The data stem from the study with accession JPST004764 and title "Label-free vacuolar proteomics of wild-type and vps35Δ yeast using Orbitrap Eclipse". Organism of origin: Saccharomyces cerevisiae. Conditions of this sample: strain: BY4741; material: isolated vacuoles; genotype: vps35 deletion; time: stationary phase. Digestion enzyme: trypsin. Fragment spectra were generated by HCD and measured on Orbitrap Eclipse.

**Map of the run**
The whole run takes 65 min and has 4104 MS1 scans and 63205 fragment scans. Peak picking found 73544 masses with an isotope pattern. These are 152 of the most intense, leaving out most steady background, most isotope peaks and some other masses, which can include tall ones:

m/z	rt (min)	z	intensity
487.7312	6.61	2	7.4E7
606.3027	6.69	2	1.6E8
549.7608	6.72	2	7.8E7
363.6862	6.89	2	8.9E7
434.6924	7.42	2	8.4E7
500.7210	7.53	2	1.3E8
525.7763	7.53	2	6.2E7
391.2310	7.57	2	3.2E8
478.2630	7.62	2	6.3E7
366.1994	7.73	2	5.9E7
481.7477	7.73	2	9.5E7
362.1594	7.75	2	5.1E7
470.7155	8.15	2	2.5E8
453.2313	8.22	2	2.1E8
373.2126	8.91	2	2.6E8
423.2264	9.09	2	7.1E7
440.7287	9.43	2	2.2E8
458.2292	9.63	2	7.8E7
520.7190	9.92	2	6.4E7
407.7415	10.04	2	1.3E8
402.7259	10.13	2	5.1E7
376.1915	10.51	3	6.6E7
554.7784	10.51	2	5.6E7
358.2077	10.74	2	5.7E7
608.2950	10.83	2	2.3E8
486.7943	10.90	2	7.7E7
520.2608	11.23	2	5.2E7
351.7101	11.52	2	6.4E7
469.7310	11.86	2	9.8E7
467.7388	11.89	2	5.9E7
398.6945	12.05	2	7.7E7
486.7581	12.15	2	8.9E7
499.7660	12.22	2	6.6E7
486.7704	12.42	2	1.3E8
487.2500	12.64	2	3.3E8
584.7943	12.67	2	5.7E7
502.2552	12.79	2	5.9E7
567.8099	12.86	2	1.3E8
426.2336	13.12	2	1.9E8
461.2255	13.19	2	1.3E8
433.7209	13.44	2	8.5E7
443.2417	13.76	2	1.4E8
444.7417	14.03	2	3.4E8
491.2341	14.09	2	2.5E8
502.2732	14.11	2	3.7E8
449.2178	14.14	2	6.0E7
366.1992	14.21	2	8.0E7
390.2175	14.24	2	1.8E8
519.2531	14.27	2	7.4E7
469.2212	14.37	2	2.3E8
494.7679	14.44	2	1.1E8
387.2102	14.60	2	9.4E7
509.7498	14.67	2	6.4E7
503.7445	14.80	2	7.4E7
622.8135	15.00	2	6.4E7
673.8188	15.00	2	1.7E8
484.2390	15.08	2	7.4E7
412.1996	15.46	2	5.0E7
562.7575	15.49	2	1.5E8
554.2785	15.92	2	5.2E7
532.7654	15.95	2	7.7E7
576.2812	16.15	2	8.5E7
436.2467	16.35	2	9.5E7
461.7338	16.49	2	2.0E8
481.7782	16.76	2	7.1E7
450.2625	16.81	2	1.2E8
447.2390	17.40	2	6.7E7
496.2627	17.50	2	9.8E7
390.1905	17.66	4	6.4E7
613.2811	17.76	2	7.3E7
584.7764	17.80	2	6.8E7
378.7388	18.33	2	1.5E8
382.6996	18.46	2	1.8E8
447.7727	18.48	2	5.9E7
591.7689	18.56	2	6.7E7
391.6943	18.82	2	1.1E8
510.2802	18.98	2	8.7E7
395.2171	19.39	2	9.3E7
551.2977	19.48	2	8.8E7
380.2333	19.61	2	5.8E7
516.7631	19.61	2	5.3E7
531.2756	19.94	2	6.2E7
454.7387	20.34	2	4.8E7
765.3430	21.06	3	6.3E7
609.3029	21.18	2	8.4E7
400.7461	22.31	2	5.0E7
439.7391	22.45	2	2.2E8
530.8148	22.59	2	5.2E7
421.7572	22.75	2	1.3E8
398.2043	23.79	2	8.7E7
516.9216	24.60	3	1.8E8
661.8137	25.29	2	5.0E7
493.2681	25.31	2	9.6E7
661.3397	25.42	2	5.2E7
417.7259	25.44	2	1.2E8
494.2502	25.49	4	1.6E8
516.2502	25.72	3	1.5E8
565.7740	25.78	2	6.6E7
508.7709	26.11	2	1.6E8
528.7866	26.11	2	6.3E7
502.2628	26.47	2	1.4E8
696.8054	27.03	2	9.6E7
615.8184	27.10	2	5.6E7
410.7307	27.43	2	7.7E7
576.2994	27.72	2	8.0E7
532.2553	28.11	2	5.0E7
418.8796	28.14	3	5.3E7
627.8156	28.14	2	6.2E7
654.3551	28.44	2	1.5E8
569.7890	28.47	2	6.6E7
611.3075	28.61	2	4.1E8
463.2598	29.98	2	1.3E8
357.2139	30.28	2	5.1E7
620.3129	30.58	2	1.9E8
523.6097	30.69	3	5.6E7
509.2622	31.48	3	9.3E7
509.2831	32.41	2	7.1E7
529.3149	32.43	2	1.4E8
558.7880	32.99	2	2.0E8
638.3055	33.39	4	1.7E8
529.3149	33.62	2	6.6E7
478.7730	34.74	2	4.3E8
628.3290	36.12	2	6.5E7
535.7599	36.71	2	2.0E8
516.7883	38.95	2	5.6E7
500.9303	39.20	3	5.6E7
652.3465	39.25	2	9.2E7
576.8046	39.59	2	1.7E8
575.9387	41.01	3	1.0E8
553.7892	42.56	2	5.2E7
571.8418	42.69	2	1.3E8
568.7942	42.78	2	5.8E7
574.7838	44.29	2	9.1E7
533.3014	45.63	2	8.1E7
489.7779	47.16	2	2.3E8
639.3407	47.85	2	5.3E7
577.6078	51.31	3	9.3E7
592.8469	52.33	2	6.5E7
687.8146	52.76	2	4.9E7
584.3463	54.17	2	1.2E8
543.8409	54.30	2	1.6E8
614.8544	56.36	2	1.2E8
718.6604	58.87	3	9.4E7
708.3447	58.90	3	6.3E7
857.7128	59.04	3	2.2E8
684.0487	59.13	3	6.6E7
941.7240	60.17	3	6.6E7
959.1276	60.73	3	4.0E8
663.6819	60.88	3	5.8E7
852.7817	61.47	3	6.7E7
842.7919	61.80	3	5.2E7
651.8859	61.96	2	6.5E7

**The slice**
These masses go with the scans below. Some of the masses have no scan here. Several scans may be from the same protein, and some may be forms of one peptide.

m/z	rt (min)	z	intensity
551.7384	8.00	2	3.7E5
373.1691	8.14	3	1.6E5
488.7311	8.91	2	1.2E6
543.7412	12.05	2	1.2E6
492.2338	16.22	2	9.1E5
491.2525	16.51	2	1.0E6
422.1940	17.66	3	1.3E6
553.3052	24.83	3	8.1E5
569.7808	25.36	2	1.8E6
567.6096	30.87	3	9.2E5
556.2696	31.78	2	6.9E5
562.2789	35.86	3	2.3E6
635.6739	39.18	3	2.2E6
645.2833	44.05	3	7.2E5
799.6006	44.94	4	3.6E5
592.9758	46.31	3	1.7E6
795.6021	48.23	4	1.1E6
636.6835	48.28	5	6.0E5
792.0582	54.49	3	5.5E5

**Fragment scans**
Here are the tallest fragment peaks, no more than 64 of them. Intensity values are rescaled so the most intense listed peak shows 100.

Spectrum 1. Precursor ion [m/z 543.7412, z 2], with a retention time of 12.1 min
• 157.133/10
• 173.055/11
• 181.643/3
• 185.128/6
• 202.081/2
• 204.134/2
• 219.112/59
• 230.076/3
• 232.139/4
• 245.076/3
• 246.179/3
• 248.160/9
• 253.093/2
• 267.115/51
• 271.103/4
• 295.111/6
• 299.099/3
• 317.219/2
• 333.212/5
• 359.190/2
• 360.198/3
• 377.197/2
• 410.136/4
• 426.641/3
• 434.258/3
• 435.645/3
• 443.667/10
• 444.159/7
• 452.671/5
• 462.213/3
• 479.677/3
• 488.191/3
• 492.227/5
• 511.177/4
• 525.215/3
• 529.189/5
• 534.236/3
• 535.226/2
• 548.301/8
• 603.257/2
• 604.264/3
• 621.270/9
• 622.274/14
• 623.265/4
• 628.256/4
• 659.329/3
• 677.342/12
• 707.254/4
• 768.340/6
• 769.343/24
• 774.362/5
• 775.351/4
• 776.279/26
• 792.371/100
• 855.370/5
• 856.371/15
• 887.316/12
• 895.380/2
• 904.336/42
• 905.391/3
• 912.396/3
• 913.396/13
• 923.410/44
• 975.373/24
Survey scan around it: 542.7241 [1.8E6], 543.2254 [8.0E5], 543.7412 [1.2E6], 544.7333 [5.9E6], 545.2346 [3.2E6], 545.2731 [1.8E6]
What it could be:
#1 YMDENTSVK (prob. 99%)
Protein: Alpha-1,2-mannosyltransferase MNN2 (MNN2, P38069)
Labelled peaks:
y2: 246.179
a2: 267.115
b2: 295.111
y3: 333.212
b3: 410.136
y4: 434.258
y8^2: 462.213
parent-NH3^2: 535.226
y5: 548.301
y6-H2O: 659.329
y6: 677.342
y7-H2O: 774.362
y7-NH3: 775.351
y7: 792.371
y8-H2O: 905.391
y8: 923.410

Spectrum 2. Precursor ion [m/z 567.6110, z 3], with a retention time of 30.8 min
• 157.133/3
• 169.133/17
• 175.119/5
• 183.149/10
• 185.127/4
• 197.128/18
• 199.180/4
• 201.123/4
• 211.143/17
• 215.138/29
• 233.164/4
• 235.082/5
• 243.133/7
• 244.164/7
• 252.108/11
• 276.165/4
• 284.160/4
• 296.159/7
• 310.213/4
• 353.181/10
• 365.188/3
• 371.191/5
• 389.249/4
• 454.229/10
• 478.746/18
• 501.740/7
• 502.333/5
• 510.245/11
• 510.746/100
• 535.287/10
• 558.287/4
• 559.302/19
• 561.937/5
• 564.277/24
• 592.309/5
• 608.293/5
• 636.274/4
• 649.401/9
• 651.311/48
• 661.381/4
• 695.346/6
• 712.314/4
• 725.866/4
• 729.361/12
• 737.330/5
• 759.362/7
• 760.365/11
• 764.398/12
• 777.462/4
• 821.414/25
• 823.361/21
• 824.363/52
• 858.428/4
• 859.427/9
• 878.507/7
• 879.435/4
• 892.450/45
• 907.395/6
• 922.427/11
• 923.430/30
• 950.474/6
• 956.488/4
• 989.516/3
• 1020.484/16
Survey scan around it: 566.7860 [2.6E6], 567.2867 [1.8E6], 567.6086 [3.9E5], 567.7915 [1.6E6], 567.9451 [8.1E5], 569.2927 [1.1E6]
What it could be:
#1 NHVDVM(ox)FIHSNFPK (prob. 90%)
Protein: Alpha-1,2-mannosyltransferase MNN2 (MNN2, P38069)
Labelled peaks:
b2-NH3: 235.082
y2: 244.164
b2: 252.108
y6^2: 365.188
parent-NH3^3: 561.937
y5: 592.309
b6: 712.314
y6: 729.361
y8: 989.516

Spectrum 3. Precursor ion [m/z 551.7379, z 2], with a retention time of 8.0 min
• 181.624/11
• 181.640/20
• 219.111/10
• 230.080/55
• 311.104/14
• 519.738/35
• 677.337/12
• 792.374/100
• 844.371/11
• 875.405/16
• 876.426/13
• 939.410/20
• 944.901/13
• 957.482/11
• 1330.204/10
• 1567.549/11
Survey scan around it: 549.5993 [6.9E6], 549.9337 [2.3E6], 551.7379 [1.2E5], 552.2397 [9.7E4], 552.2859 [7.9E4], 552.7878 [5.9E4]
Relative to scan 1, this peptide measures about 15.99 Da heavier. Recurring here: scan 1's y6 and y7. Moved by the same mass: scan 1's b2 to 311.104, y8 to 939.410.
What it could be:
#1 YM(ox)DENTSVK (prob. 90%)
Protein: Alpha-1,2-mannosyltransferase MNN2 (MNN2, P38069)
Labelled peaks:
b2: 311.104
parent-CH4SO^2: 519.738
y6: 677.337
y7: 792.374
y8-CH4SO: 875.405
y8: 939.410

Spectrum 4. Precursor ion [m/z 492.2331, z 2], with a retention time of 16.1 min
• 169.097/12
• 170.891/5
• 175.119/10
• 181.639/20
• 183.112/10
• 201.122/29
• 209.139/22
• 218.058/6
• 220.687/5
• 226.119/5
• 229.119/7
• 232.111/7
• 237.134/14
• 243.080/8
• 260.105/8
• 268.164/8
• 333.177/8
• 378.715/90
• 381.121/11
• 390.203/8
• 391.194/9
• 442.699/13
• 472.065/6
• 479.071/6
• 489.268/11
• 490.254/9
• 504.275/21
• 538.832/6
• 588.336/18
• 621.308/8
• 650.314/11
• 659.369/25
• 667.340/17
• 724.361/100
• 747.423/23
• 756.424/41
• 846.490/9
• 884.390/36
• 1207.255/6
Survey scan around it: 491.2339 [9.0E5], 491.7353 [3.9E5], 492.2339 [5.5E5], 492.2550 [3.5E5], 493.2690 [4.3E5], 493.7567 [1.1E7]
What it could be:
#1 VC(cam)GYITDR (prob. 99%)
Protein: Alpha-1,2-mannosyltransferase MNN2 (MNN2, P38069)
Labelled peaks:
y1: 175.119
a2: 232.111
b2: 260.105
int(C(cam)GY): 381.121
y3: 391.194
y7^2: 442.699
y4: 504.275
y5-NH3: 650.314
y5: 667.340
y6: 724.361
y7: 884.390
Another precursor seems to contribute: EVPAVVNEK, charge 2, m/z 492.77; its peaks: b2 229.119, y4 489.268, y5 588.336, y6 659.369, y7 756.424

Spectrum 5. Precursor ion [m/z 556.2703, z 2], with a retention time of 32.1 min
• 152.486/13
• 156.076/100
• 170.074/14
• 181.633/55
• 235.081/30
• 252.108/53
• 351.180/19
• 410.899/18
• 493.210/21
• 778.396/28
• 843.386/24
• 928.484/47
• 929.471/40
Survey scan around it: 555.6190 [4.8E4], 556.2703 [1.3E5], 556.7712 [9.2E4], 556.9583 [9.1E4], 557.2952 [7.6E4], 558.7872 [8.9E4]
What it could be:
#1 NHVDVMFIH (prob. 99%)
Protein: Alpha-1,2-mannosyltransferase MNN2 (MNN2, P38069)
Labelled peaks:
y1: 156.076
b2-NH3: 235.081
b2: 252.108
b3: 351.180
int(DVMF): 493.210
b7: 843.386

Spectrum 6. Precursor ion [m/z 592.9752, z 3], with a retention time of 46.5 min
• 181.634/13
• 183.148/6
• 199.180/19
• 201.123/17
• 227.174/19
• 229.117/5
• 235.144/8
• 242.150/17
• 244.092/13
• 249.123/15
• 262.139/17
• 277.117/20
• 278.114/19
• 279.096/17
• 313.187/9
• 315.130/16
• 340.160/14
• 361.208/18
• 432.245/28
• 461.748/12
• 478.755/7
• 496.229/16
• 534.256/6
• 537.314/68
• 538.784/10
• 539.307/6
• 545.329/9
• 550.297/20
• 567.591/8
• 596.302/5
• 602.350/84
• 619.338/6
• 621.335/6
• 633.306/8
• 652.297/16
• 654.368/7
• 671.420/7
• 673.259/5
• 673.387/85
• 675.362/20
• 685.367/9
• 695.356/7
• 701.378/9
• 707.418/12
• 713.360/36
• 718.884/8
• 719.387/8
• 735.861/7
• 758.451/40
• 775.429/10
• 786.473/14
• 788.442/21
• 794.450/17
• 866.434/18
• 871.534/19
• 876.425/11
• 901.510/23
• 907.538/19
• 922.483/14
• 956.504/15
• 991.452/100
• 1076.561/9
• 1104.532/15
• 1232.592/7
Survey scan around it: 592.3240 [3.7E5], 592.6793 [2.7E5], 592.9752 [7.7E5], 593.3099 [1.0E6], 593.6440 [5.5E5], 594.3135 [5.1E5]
What it could be:
#1 TTHPLYYDIAGIAVDK (prob. 99%)
Protein: Alpha-1,2-mannosyltransferase MNN2 (MNN2, P38069)
Labelled peaks:
int(DI-CO): 201.123
int(DI): 229.117
int(IAG): 242.150
y2: 262.139
int(YD): 279.096
int(AGIA): 313.187
b3: 340.160
y3: 361.208
y4: 432.245
b8^2: 496.229
y5: 545.329
b5: 550.297
y6: 602.350
int(PLYYD): 652.297
y7: 673.387
a6: 685.367
b6-H2O: 695.356
b6: 713.360
y13^2: 719.387
y8: 786.473
b7: 876.425
b8: 991.452
b9: 1104.532
b11: 1232.592

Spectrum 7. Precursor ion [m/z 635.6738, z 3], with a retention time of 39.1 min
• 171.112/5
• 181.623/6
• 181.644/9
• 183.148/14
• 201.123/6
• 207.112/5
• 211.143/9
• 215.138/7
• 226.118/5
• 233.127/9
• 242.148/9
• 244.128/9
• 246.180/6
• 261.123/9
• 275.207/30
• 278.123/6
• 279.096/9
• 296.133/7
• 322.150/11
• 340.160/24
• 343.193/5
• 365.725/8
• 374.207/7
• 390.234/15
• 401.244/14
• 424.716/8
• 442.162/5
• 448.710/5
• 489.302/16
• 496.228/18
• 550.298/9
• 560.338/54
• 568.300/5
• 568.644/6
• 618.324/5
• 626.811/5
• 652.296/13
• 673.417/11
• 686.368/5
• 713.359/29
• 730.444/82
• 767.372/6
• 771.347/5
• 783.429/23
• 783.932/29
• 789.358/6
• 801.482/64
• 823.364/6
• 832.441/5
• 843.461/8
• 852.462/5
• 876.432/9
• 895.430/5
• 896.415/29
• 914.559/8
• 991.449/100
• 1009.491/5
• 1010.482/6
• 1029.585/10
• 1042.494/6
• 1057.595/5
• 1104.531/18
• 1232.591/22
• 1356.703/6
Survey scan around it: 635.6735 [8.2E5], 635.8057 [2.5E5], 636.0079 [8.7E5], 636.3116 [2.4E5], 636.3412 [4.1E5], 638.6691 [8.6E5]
Against scan 6, this peptide measures about 128.10 Da heavier. Shared peaks include scan 6's b3, b5, b6, b8, b8^2, b9 and b11. Moved by the same mass: that scan's y2 to 390.234 (y3 here), y3 to 489.302 (y4 here), y4 to 560.338 (y5 here), y5 to 673.417 (y6 here), y6 to 730.444 (y7 here).
What it could be:
#1 TTHPLYYDIAGIAVDKK (prob. 99%)
Protein: Alpha-1,2-mannosyltransferase MNN2 (MNN2, P38069)
Labelled peaks:
int(GI): 171.112
int(PL-CO): 183.148
int(PL): 211.143
int(IAG): 242.148
int(DK): 244.128
y2: 275.207
int(YD): 279.096
b3-H2O: 322.150
b3: 340.160
y7^2: 365.725
int(PLY): 374.207
y3: 390.234
y8^2: 401.244
int(YYD): 442.162
y4: 489.302
b8^2: 496.228
b5: 550.298
y5: 560.338
int(PLYYD): 652.296
y6: 673.417
b6: 713.359
y7: 730.444
y14^2: 783.429
y14^2 M+1: 783.932
y8: 801.482
y9: 914.559
b8: 991.449
y10: 1029.585
b9: 1104.531
b11: 1232.591

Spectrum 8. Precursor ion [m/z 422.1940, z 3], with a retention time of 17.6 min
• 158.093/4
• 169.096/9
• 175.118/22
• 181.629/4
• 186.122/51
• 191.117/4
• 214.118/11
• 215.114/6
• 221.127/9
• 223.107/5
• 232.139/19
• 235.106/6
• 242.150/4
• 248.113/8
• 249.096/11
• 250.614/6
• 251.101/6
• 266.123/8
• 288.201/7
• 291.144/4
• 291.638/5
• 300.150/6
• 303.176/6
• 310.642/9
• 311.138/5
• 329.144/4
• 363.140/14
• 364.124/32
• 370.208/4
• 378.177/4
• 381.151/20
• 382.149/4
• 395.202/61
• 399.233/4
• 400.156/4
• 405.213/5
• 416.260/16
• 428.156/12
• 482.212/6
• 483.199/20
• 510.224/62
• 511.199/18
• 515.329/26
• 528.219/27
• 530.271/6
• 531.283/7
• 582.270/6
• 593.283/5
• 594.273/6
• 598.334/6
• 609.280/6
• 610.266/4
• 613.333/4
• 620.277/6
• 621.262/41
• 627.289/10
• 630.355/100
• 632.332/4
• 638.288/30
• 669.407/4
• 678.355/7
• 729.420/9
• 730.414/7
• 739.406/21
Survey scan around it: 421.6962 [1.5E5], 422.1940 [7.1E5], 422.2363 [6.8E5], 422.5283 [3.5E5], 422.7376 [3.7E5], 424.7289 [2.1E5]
What it could be:
#1 QHDFVQDYGR (prob. 99%)
Protein: Alpha-1,2-mannosyltransferase MNN2 (MNN2, P38069)
Labelled peaks:
y1-NH3: 158.093
y1: 175.118
y2-NH3: 215.114
y2: 232.139
b2-H2O: 248.113
b2-NH3: 249.096
b2: 266.123
y5-H2O^2: 310.642
y5-NH3^2: 311.138
b3-H2O: 363.140
b3-NH3: 364.124
b6^2: 378.177
b3: 381.151
y3: 395.202
y4: 510.224
b4-NH3: 511.199
b4: 528.219
b5-H2O: 609.280
b5-NH3: 610.266
y5-H2O: 620.277
y5-NH3: 621.262
b5: 627.289
y5: 638.288

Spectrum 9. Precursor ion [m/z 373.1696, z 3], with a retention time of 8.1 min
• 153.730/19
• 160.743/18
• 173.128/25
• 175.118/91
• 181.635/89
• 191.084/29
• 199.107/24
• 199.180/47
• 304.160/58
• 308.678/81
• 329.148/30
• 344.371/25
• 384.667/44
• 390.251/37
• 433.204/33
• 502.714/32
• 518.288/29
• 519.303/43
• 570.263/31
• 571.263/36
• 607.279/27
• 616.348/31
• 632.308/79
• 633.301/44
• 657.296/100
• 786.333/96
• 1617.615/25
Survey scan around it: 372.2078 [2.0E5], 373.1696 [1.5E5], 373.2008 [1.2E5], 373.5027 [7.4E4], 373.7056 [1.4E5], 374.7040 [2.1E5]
What it could be:
#1 LSMESHEER (prob. 99%)
Protein: Coatomer subunit delta (RET2, P43621)
Labelled peaks:
a2: 173.128
y1: 175.118
y2: 304.160
y5^2: 329.148
y6-H2O^2: 384.667
y3: 433.204
y8^2: 502.714
y4: 570.263
y5: 657.296
y6: 786.333

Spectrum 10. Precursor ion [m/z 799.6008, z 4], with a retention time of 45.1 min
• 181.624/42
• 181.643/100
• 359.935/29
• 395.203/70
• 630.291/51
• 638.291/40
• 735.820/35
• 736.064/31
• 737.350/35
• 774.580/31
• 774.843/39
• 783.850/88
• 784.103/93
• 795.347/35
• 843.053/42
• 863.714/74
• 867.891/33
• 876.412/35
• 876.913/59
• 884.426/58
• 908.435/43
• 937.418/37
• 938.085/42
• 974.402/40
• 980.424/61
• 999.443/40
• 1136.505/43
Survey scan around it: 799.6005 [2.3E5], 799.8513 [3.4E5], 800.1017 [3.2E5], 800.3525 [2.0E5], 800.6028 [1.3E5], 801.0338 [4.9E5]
What it could be:
#1 TGVEGYHDEDGFHGVAM(ox)LQHDFVQDYGR (prob. 90%)
Protein: Alpha-1,2-mannosyltransferase MNN2 (MNN2, P38069)
Labelled peaks:
y3: 395.203
y16^3: 630.291
y5: 638.291
y6: 737.350
parent-NH3^4: 795.347
y22^3: 863.714
y15-NH3^2: 867.891
y15^2: 876.412
y15^2 M+1: 876.913
y7: 884.426
y8: 999.443
y9: 1136.505

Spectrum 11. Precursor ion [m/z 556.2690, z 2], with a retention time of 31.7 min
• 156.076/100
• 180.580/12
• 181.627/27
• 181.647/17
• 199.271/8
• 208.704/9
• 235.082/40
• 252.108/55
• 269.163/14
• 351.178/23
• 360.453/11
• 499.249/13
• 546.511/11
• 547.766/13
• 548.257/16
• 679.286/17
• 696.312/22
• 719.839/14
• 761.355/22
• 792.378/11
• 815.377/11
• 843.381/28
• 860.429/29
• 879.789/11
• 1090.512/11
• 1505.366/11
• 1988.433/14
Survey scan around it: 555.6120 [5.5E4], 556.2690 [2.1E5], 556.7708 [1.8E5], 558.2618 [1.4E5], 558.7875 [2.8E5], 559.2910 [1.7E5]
Same precursor as scan 5 and at about the same time. Shared peaks include that scan's b2, b3, b7 and y1.
What it could be:
#1 NHVDVMFIH (prob. 99%)
Protein: Alpha-1,2-mannosyltransferase MNN2 (MNN2, P38069)
Labelled peaks:
y1: 156.076
b2-NH3: 235.082
b2: 252.108
y2: 269.163
b3: 351.178
y8^2: 499.249
parent-NH3^2: 547.766
b6-NH3: 679.286
b6: 696.312
y6: 761.355
b7: 843.381
y7: 860.429

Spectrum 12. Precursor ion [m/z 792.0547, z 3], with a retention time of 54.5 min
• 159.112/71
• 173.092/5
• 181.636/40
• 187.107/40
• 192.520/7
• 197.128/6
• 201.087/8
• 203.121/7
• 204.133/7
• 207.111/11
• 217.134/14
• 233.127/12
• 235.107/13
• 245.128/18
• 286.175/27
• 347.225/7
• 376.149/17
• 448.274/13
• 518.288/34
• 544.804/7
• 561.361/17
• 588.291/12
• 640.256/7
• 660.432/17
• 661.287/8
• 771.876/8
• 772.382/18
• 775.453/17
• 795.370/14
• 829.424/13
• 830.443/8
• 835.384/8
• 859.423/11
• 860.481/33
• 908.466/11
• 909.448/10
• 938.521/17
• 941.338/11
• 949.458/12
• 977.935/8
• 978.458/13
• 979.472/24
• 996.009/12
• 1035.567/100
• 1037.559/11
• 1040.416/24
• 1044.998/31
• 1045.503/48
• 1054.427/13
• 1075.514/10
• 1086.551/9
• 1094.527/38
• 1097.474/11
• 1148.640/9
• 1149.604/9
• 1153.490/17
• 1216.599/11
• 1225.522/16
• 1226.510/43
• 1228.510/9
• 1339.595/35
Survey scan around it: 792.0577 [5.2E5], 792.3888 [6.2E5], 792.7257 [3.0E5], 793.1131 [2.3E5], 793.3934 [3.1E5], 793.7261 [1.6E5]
What it could be:
#1 SVVMANDHDQELPYDVITSLK (prob. 99%)
Protein: Coatomer subunit delta (RET2, P43621)
Labelled peaks:
a2: 159.112
b2: 187.107
b3: 286.175
y3: 347.225
int(PYD): 376.149
y4: 448.274
y9^2: 518.288
y5: 561.361
y6: 660.432
b12-H2O^2: 661.287
y7: 775.453
y14^2: 829.424
y8: 938.521
y17^2: 979.472
y9: 1035.567
y18^2: 1044.998
y18^2 M+1: 1045.503
y19^2: 1094.527
b10: 1097.474
y10: 1148.640
b11: 1226.510
b12: 1339.595

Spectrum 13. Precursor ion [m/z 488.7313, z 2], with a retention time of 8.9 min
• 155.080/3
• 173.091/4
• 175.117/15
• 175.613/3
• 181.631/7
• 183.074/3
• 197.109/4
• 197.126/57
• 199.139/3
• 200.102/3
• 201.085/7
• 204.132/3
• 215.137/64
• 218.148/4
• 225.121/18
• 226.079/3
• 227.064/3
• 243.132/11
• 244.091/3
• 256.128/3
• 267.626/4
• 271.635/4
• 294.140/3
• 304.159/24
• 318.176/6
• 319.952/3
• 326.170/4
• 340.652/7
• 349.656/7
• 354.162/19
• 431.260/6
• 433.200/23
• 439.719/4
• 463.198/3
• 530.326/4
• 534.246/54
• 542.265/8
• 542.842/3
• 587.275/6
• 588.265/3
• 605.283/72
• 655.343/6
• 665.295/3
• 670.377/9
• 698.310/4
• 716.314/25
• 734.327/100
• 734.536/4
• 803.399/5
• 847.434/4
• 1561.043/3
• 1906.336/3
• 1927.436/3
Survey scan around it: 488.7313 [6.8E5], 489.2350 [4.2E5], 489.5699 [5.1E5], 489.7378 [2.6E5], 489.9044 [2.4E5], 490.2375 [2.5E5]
What it could be:
#1 EIEATEER (prob. 99%)
Protein: Coatomer subunit delta (RET2, P43621)
Labelled peaks:
int(AT-H2O): 155.080
int(AT): 173.091
y1: 175.117
int(EA-H2O): 183.074
int(EA): 201.085
a2: 215.137
b2-H2O: 225.121
b2: 243.132
y4^2: 267.626
y5-H2O^2: 294.140
y2: 304.159
b3-H2O: 354.162
y3: 433.200
y4: 534.246
y5-H2O: 587.275
y5: 605.283
y6-H2O: 716.314
y6: 734.327

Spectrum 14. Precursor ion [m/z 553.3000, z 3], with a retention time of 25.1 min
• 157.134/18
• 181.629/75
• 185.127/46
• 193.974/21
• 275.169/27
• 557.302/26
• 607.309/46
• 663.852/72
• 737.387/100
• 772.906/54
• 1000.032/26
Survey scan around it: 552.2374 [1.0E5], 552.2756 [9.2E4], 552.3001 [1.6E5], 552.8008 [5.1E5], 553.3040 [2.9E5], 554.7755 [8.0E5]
What it could be:
#1 LAFLESTHDK(cam)AIAGK (prob. 35%)
Protein: Alpha-1,2-mannosyltransferase MNN2 (MNN2, P38069), if the peptide is right
Labelled peaks:
a2: 157.134
b2: 185.127
y3: 275.169
y11^2: 607.309
y12^2: 663.852
y13^2: 737.387
y14^2: 772.906

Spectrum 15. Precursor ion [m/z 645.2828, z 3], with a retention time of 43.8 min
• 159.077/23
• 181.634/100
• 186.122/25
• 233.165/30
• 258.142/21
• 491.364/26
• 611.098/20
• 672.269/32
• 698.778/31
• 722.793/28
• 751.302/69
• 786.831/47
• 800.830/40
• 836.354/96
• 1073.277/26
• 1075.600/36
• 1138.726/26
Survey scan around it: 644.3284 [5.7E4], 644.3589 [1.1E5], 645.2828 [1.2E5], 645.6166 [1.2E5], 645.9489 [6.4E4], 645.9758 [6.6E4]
What it could be:
#1 TGVEGYHDEDGFHGVAML (prob. 90%)
Protein: Alpha-1,2-mannosyltransferase MNN2 (MNN2, P38069)
Labelled peaks:
b2: 159.077
b3: 258.142
b13^2: 722.793
b14^2: 751.302
b15^2: 800.830
b16^2: 836.354

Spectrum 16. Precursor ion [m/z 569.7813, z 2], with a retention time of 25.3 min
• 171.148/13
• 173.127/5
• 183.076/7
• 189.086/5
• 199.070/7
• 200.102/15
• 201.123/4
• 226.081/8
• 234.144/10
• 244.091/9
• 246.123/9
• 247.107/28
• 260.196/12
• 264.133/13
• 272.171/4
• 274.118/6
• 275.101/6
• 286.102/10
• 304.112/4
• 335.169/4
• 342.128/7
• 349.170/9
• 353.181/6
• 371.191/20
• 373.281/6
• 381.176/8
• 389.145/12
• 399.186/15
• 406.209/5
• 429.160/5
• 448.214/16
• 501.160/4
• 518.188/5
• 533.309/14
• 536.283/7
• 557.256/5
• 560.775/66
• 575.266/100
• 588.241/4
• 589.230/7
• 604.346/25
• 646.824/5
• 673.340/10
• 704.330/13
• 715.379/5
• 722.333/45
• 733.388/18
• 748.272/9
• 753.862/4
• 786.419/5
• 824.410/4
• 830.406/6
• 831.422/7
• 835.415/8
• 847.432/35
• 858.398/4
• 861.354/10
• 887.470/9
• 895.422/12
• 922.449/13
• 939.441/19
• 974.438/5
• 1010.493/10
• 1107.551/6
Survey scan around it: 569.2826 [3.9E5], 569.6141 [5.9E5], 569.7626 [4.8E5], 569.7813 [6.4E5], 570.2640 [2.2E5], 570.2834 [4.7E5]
What it could be:
#1 QYNEAC(cam)LLK (prob. 99%)
Protein: Alpha-1,2-mannosyltransferase MNN2 (MNN2, P38069)
Labelled peaks:
y2: 260.196
a2: 264.133
b2-H2O: 274.118
b2-NH3: 275.101
y3: 373.281
b3-NH3: 389.145
b4-NH3: 518.188
y4: 533.309
parent-H2O^2: 560.775
b5-H2O: 588.241
y5: 604.346
y6-H2O: 715.379
y6: 733.388
b6-H2O: 748.272
y7-NH3: 830.406
y7: 847.432
b7-H2O: 861.354
b8-H2O: 974.438
y8: 1010.493
Another precursor seems to contribute: ESSLFPEDSK, charge 2, m/z 569.76; its peaks: y2 234.144, b3 304.112, y3 349.170, y5 575.266, y6 722.333, y7 835.415, y8 922.449

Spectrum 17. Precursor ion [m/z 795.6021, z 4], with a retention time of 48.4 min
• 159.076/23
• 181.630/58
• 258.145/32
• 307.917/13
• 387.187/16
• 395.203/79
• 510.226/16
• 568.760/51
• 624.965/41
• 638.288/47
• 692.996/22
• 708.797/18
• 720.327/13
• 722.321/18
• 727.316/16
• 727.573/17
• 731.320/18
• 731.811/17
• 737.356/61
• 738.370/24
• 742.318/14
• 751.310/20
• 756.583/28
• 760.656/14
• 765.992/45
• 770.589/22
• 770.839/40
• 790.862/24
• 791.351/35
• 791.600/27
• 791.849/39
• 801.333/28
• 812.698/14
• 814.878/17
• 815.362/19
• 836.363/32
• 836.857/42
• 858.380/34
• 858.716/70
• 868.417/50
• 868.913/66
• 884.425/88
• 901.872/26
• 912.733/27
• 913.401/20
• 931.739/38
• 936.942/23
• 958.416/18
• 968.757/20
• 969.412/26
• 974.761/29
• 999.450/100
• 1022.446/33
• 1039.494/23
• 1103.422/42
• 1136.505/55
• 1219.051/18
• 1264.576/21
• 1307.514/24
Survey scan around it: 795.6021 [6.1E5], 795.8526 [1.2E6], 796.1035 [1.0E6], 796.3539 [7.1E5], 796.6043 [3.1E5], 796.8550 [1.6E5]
Relative to scan 10, the neutral mass is about 15.99 Da lighter. Shared peaks include scan 10's y3, y5, y6, y7, y8 and y9. Shifted by that mass, divided by the ion's charge: that scan's y15^2 to 868.417, y16^3 to 624.965, y22^3 to 858.380.
What it could be:
#1 TGVEGYHDEDGFHGVAMLQHDFVQDYGR (prob. 99%)
Protein: Alpha-1,2-mannosyltransferase MNN2 (MNN2, P38069)
Labelled peaks:
b2: 159.076
b3: 258.145
b4: 387.187
y3: 395.203
y4: 510.226
y9^2: 568.760
y16^3: 624.965
y5: 638.288
y18^3: 692.996
y6-NH3: 720.327
y25^4: 731.320
y6: 737.356
b21^3: 765.992
parent-NH3^4: 791.351
parent-NH3^4 M+1: 791.600
parent-NH3^4 M+2: 791.849
y21^3: 812.698
b16^2: 836.363
y22^3: 858.380
y22^3 M+1: 858.716
y15^2: 868.417
y15^2 M+1: 868.913
y7: 884.425
b17^2: 901.872
y23^3: 912.733
y24^3: 931.739
y16^2: 936.942
b18^2: 958.416
y25^3: 974.761
y8: 999.450
b19^2: 1022.446
b10: 1103.422
y9: 1136.505
y10: 1264.576
b12: 1307.514

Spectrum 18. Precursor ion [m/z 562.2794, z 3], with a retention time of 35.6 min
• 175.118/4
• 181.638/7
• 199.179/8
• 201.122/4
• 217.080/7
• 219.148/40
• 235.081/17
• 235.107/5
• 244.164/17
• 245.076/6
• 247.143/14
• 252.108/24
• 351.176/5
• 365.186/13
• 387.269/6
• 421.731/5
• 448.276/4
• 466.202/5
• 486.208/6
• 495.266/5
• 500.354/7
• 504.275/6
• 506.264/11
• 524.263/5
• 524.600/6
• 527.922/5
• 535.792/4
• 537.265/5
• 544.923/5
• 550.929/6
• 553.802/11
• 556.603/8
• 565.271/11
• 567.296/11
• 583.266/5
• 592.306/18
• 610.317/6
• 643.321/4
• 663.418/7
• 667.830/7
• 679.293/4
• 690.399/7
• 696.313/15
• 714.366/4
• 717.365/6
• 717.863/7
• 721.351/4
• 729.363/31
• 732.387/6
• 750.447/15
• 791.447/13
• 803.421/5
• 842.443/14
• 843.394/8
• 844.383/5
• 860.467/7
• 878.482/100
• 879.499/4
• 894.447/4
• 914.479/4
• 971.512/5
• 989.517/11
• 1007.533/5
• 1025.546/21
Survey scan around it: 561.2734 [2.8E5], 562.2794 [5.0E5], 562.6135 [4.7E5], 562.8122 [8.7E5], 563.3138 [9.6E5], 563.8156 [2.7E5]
Relative to scan 2, this peptide measures about 15.99 Da lighter. The peaks in common include that scan's b2, y2, y5, y6, y6^2 and y8. Moved by the same mass: that scan's b6 to 696.313.
What it could be:
#1 NHVDVMFIHSNFPK (prob. 99%)
Protein: Alpha-1,2-mannosyltransferase MNN2 (MNN2, P38069)
Labelled peaks:
b2-NH3: 235.081
y2: 244.164
b2: 252.108
b3: 351.176
y6^2: 365.186
y7^2: 421.731
b4: 466.202
int(HSNF): 486.208
y8^2: 495.266
y13^3: 524.263
y13^3 M+1: 524.600
parent-NH3^3: 556.603
b5: 565.271
y5: 592.306
y10^2: 610.317
y11^2: 667.830
b6-NH3: 679.293
b6: 696.313
y12^2: 717.365
y12^2 M+1: 717.863
y6: 729.363
y7: 842.443
y8-H2O: 971.512
y8: 989.517
Another precursor seems to contribute: DEQSYIVIR, charge 2, m/z 561.79; its peaks: y1 175.118, b2 245.076, y3 387.269, y4 500.354, y5 663.418, y6 750.447

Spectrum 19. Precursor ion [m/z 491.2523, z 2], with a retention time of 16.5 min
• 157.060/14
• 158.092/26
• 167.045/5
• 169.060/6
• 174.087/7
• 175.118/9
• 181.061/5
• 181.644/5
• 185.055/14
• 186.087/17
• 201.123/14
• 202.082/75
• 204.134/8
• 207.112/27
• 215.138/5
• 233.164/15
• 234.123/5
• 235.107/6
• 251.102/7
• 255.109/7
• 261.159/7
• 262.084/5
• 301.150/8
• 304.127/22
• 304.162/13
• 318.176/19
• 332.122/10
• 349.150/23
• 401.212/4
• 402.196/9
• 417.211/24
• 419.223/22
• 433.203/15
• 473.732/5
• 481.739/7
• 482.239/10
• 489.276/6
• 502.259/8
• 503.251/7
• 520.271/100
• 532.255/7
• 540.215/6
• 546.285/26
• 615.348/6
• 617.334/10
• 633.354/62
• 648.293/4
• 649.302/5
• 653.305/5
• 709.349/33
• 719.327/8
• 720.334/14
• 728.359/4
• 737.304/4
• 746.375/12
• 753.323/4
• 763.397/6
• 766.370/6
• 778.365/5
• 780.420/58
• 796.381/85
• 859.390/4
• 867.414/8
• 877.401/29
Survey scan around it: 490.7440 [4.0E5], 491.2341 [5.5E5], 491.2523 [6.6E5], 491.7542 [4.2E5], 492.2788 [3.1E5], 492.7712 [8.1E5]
What it could be:
#1 SNFLTTNGK (prob. 99%)
Protein: Alpha-1,2-mannosyltransferase MNN2 (MNN2, P38069)
Labelled peaks:
a2: 174.087
b2-NH3: 185.055
b2: 202.082
y2: 204.134
int(LT): 215.138
int(FL-CO): 233.164
int(FL): 261.159
y3-NH3: 301.150
y3: 318.176
b3-NH3: 332.122
b3: 349.150
y4-H2O: 401.212
y4-NH3: 402.196
y4: 419.223
y5-H2O: 502.259
y5: 520.271
y6-H2O: 615.348
y6: 633.354
y7-NH3: 763.397
b7: 778.365
y7: 780.420

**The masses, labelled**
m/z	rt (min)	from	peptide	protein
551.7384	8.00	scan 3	YM(ox)DENTSVK	MNN2
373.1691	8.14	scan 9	LSMESHEER	RET2
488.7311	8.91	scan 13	EIEATEER	RET2
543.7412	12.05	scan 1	YMDENTSVK	MNN2
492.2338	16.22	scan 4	VC(cam)GYITDR	MNN2
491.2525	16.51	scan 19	SNFLTTNGK	MNN2
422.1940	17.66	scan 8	QHDFVQDYGR	MNN2
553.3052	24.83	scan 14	LAFLESTHDK(cam)AIAGK (only a guess)	MNN2, if the peptide is right
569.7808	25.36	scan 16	QYNEAC(cam)LLK	MNN2
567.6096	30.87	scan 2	NHVDVM(ox)FIHSNFPK	MNN2
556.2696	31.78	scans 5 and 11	NHVDVMFIH	MNN2
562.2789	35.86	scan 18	NHVDVMFIHSNFPK	MNN2
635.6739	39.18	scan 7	TTHPLYYDIAGIAVDKK	MNN2
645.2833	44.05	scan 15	TGVEGYHDEDGFHGVAML	MNN2
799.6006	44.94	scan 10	TGVEGYHDEDGFHGVAM(ox)LQHDFVQDYGR	MNN2
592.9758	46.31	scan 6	TTHPLYYDIAGIAVDK	MNN2
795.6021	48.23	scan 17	TGVEGYHDEDGFHGVAMLQHDFVQDYGR	MNN2
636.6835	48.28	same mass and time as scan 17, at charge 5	TGVEGYHDEDGFHGVAMLQHDFVQDYGR	MNN2
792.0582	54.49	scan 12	SVVMANDHDQELPYDVITSLK	RET2

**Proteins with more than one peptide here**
- Scans 1, 2, 3, 4, 5, 6, 7, 8, 10, 11, 15, 16, 17, 18 and 19: 11 peptides of Alpha-1,2-mannosyltransferase MNN2 (MNN2, P38069). These scans cover residues 30-38, 104-112, 299-315, 420-447, 493-506, 515-523 and 575-582 of its 597 residues. Scan 14 may belong here too.
- Scans 9, 12 and 13: 3 peptides of Coatomer subunit delta (RET2, P43621). These scans cover residues 136-144, 154-161 and 519-539 of its 546 residues.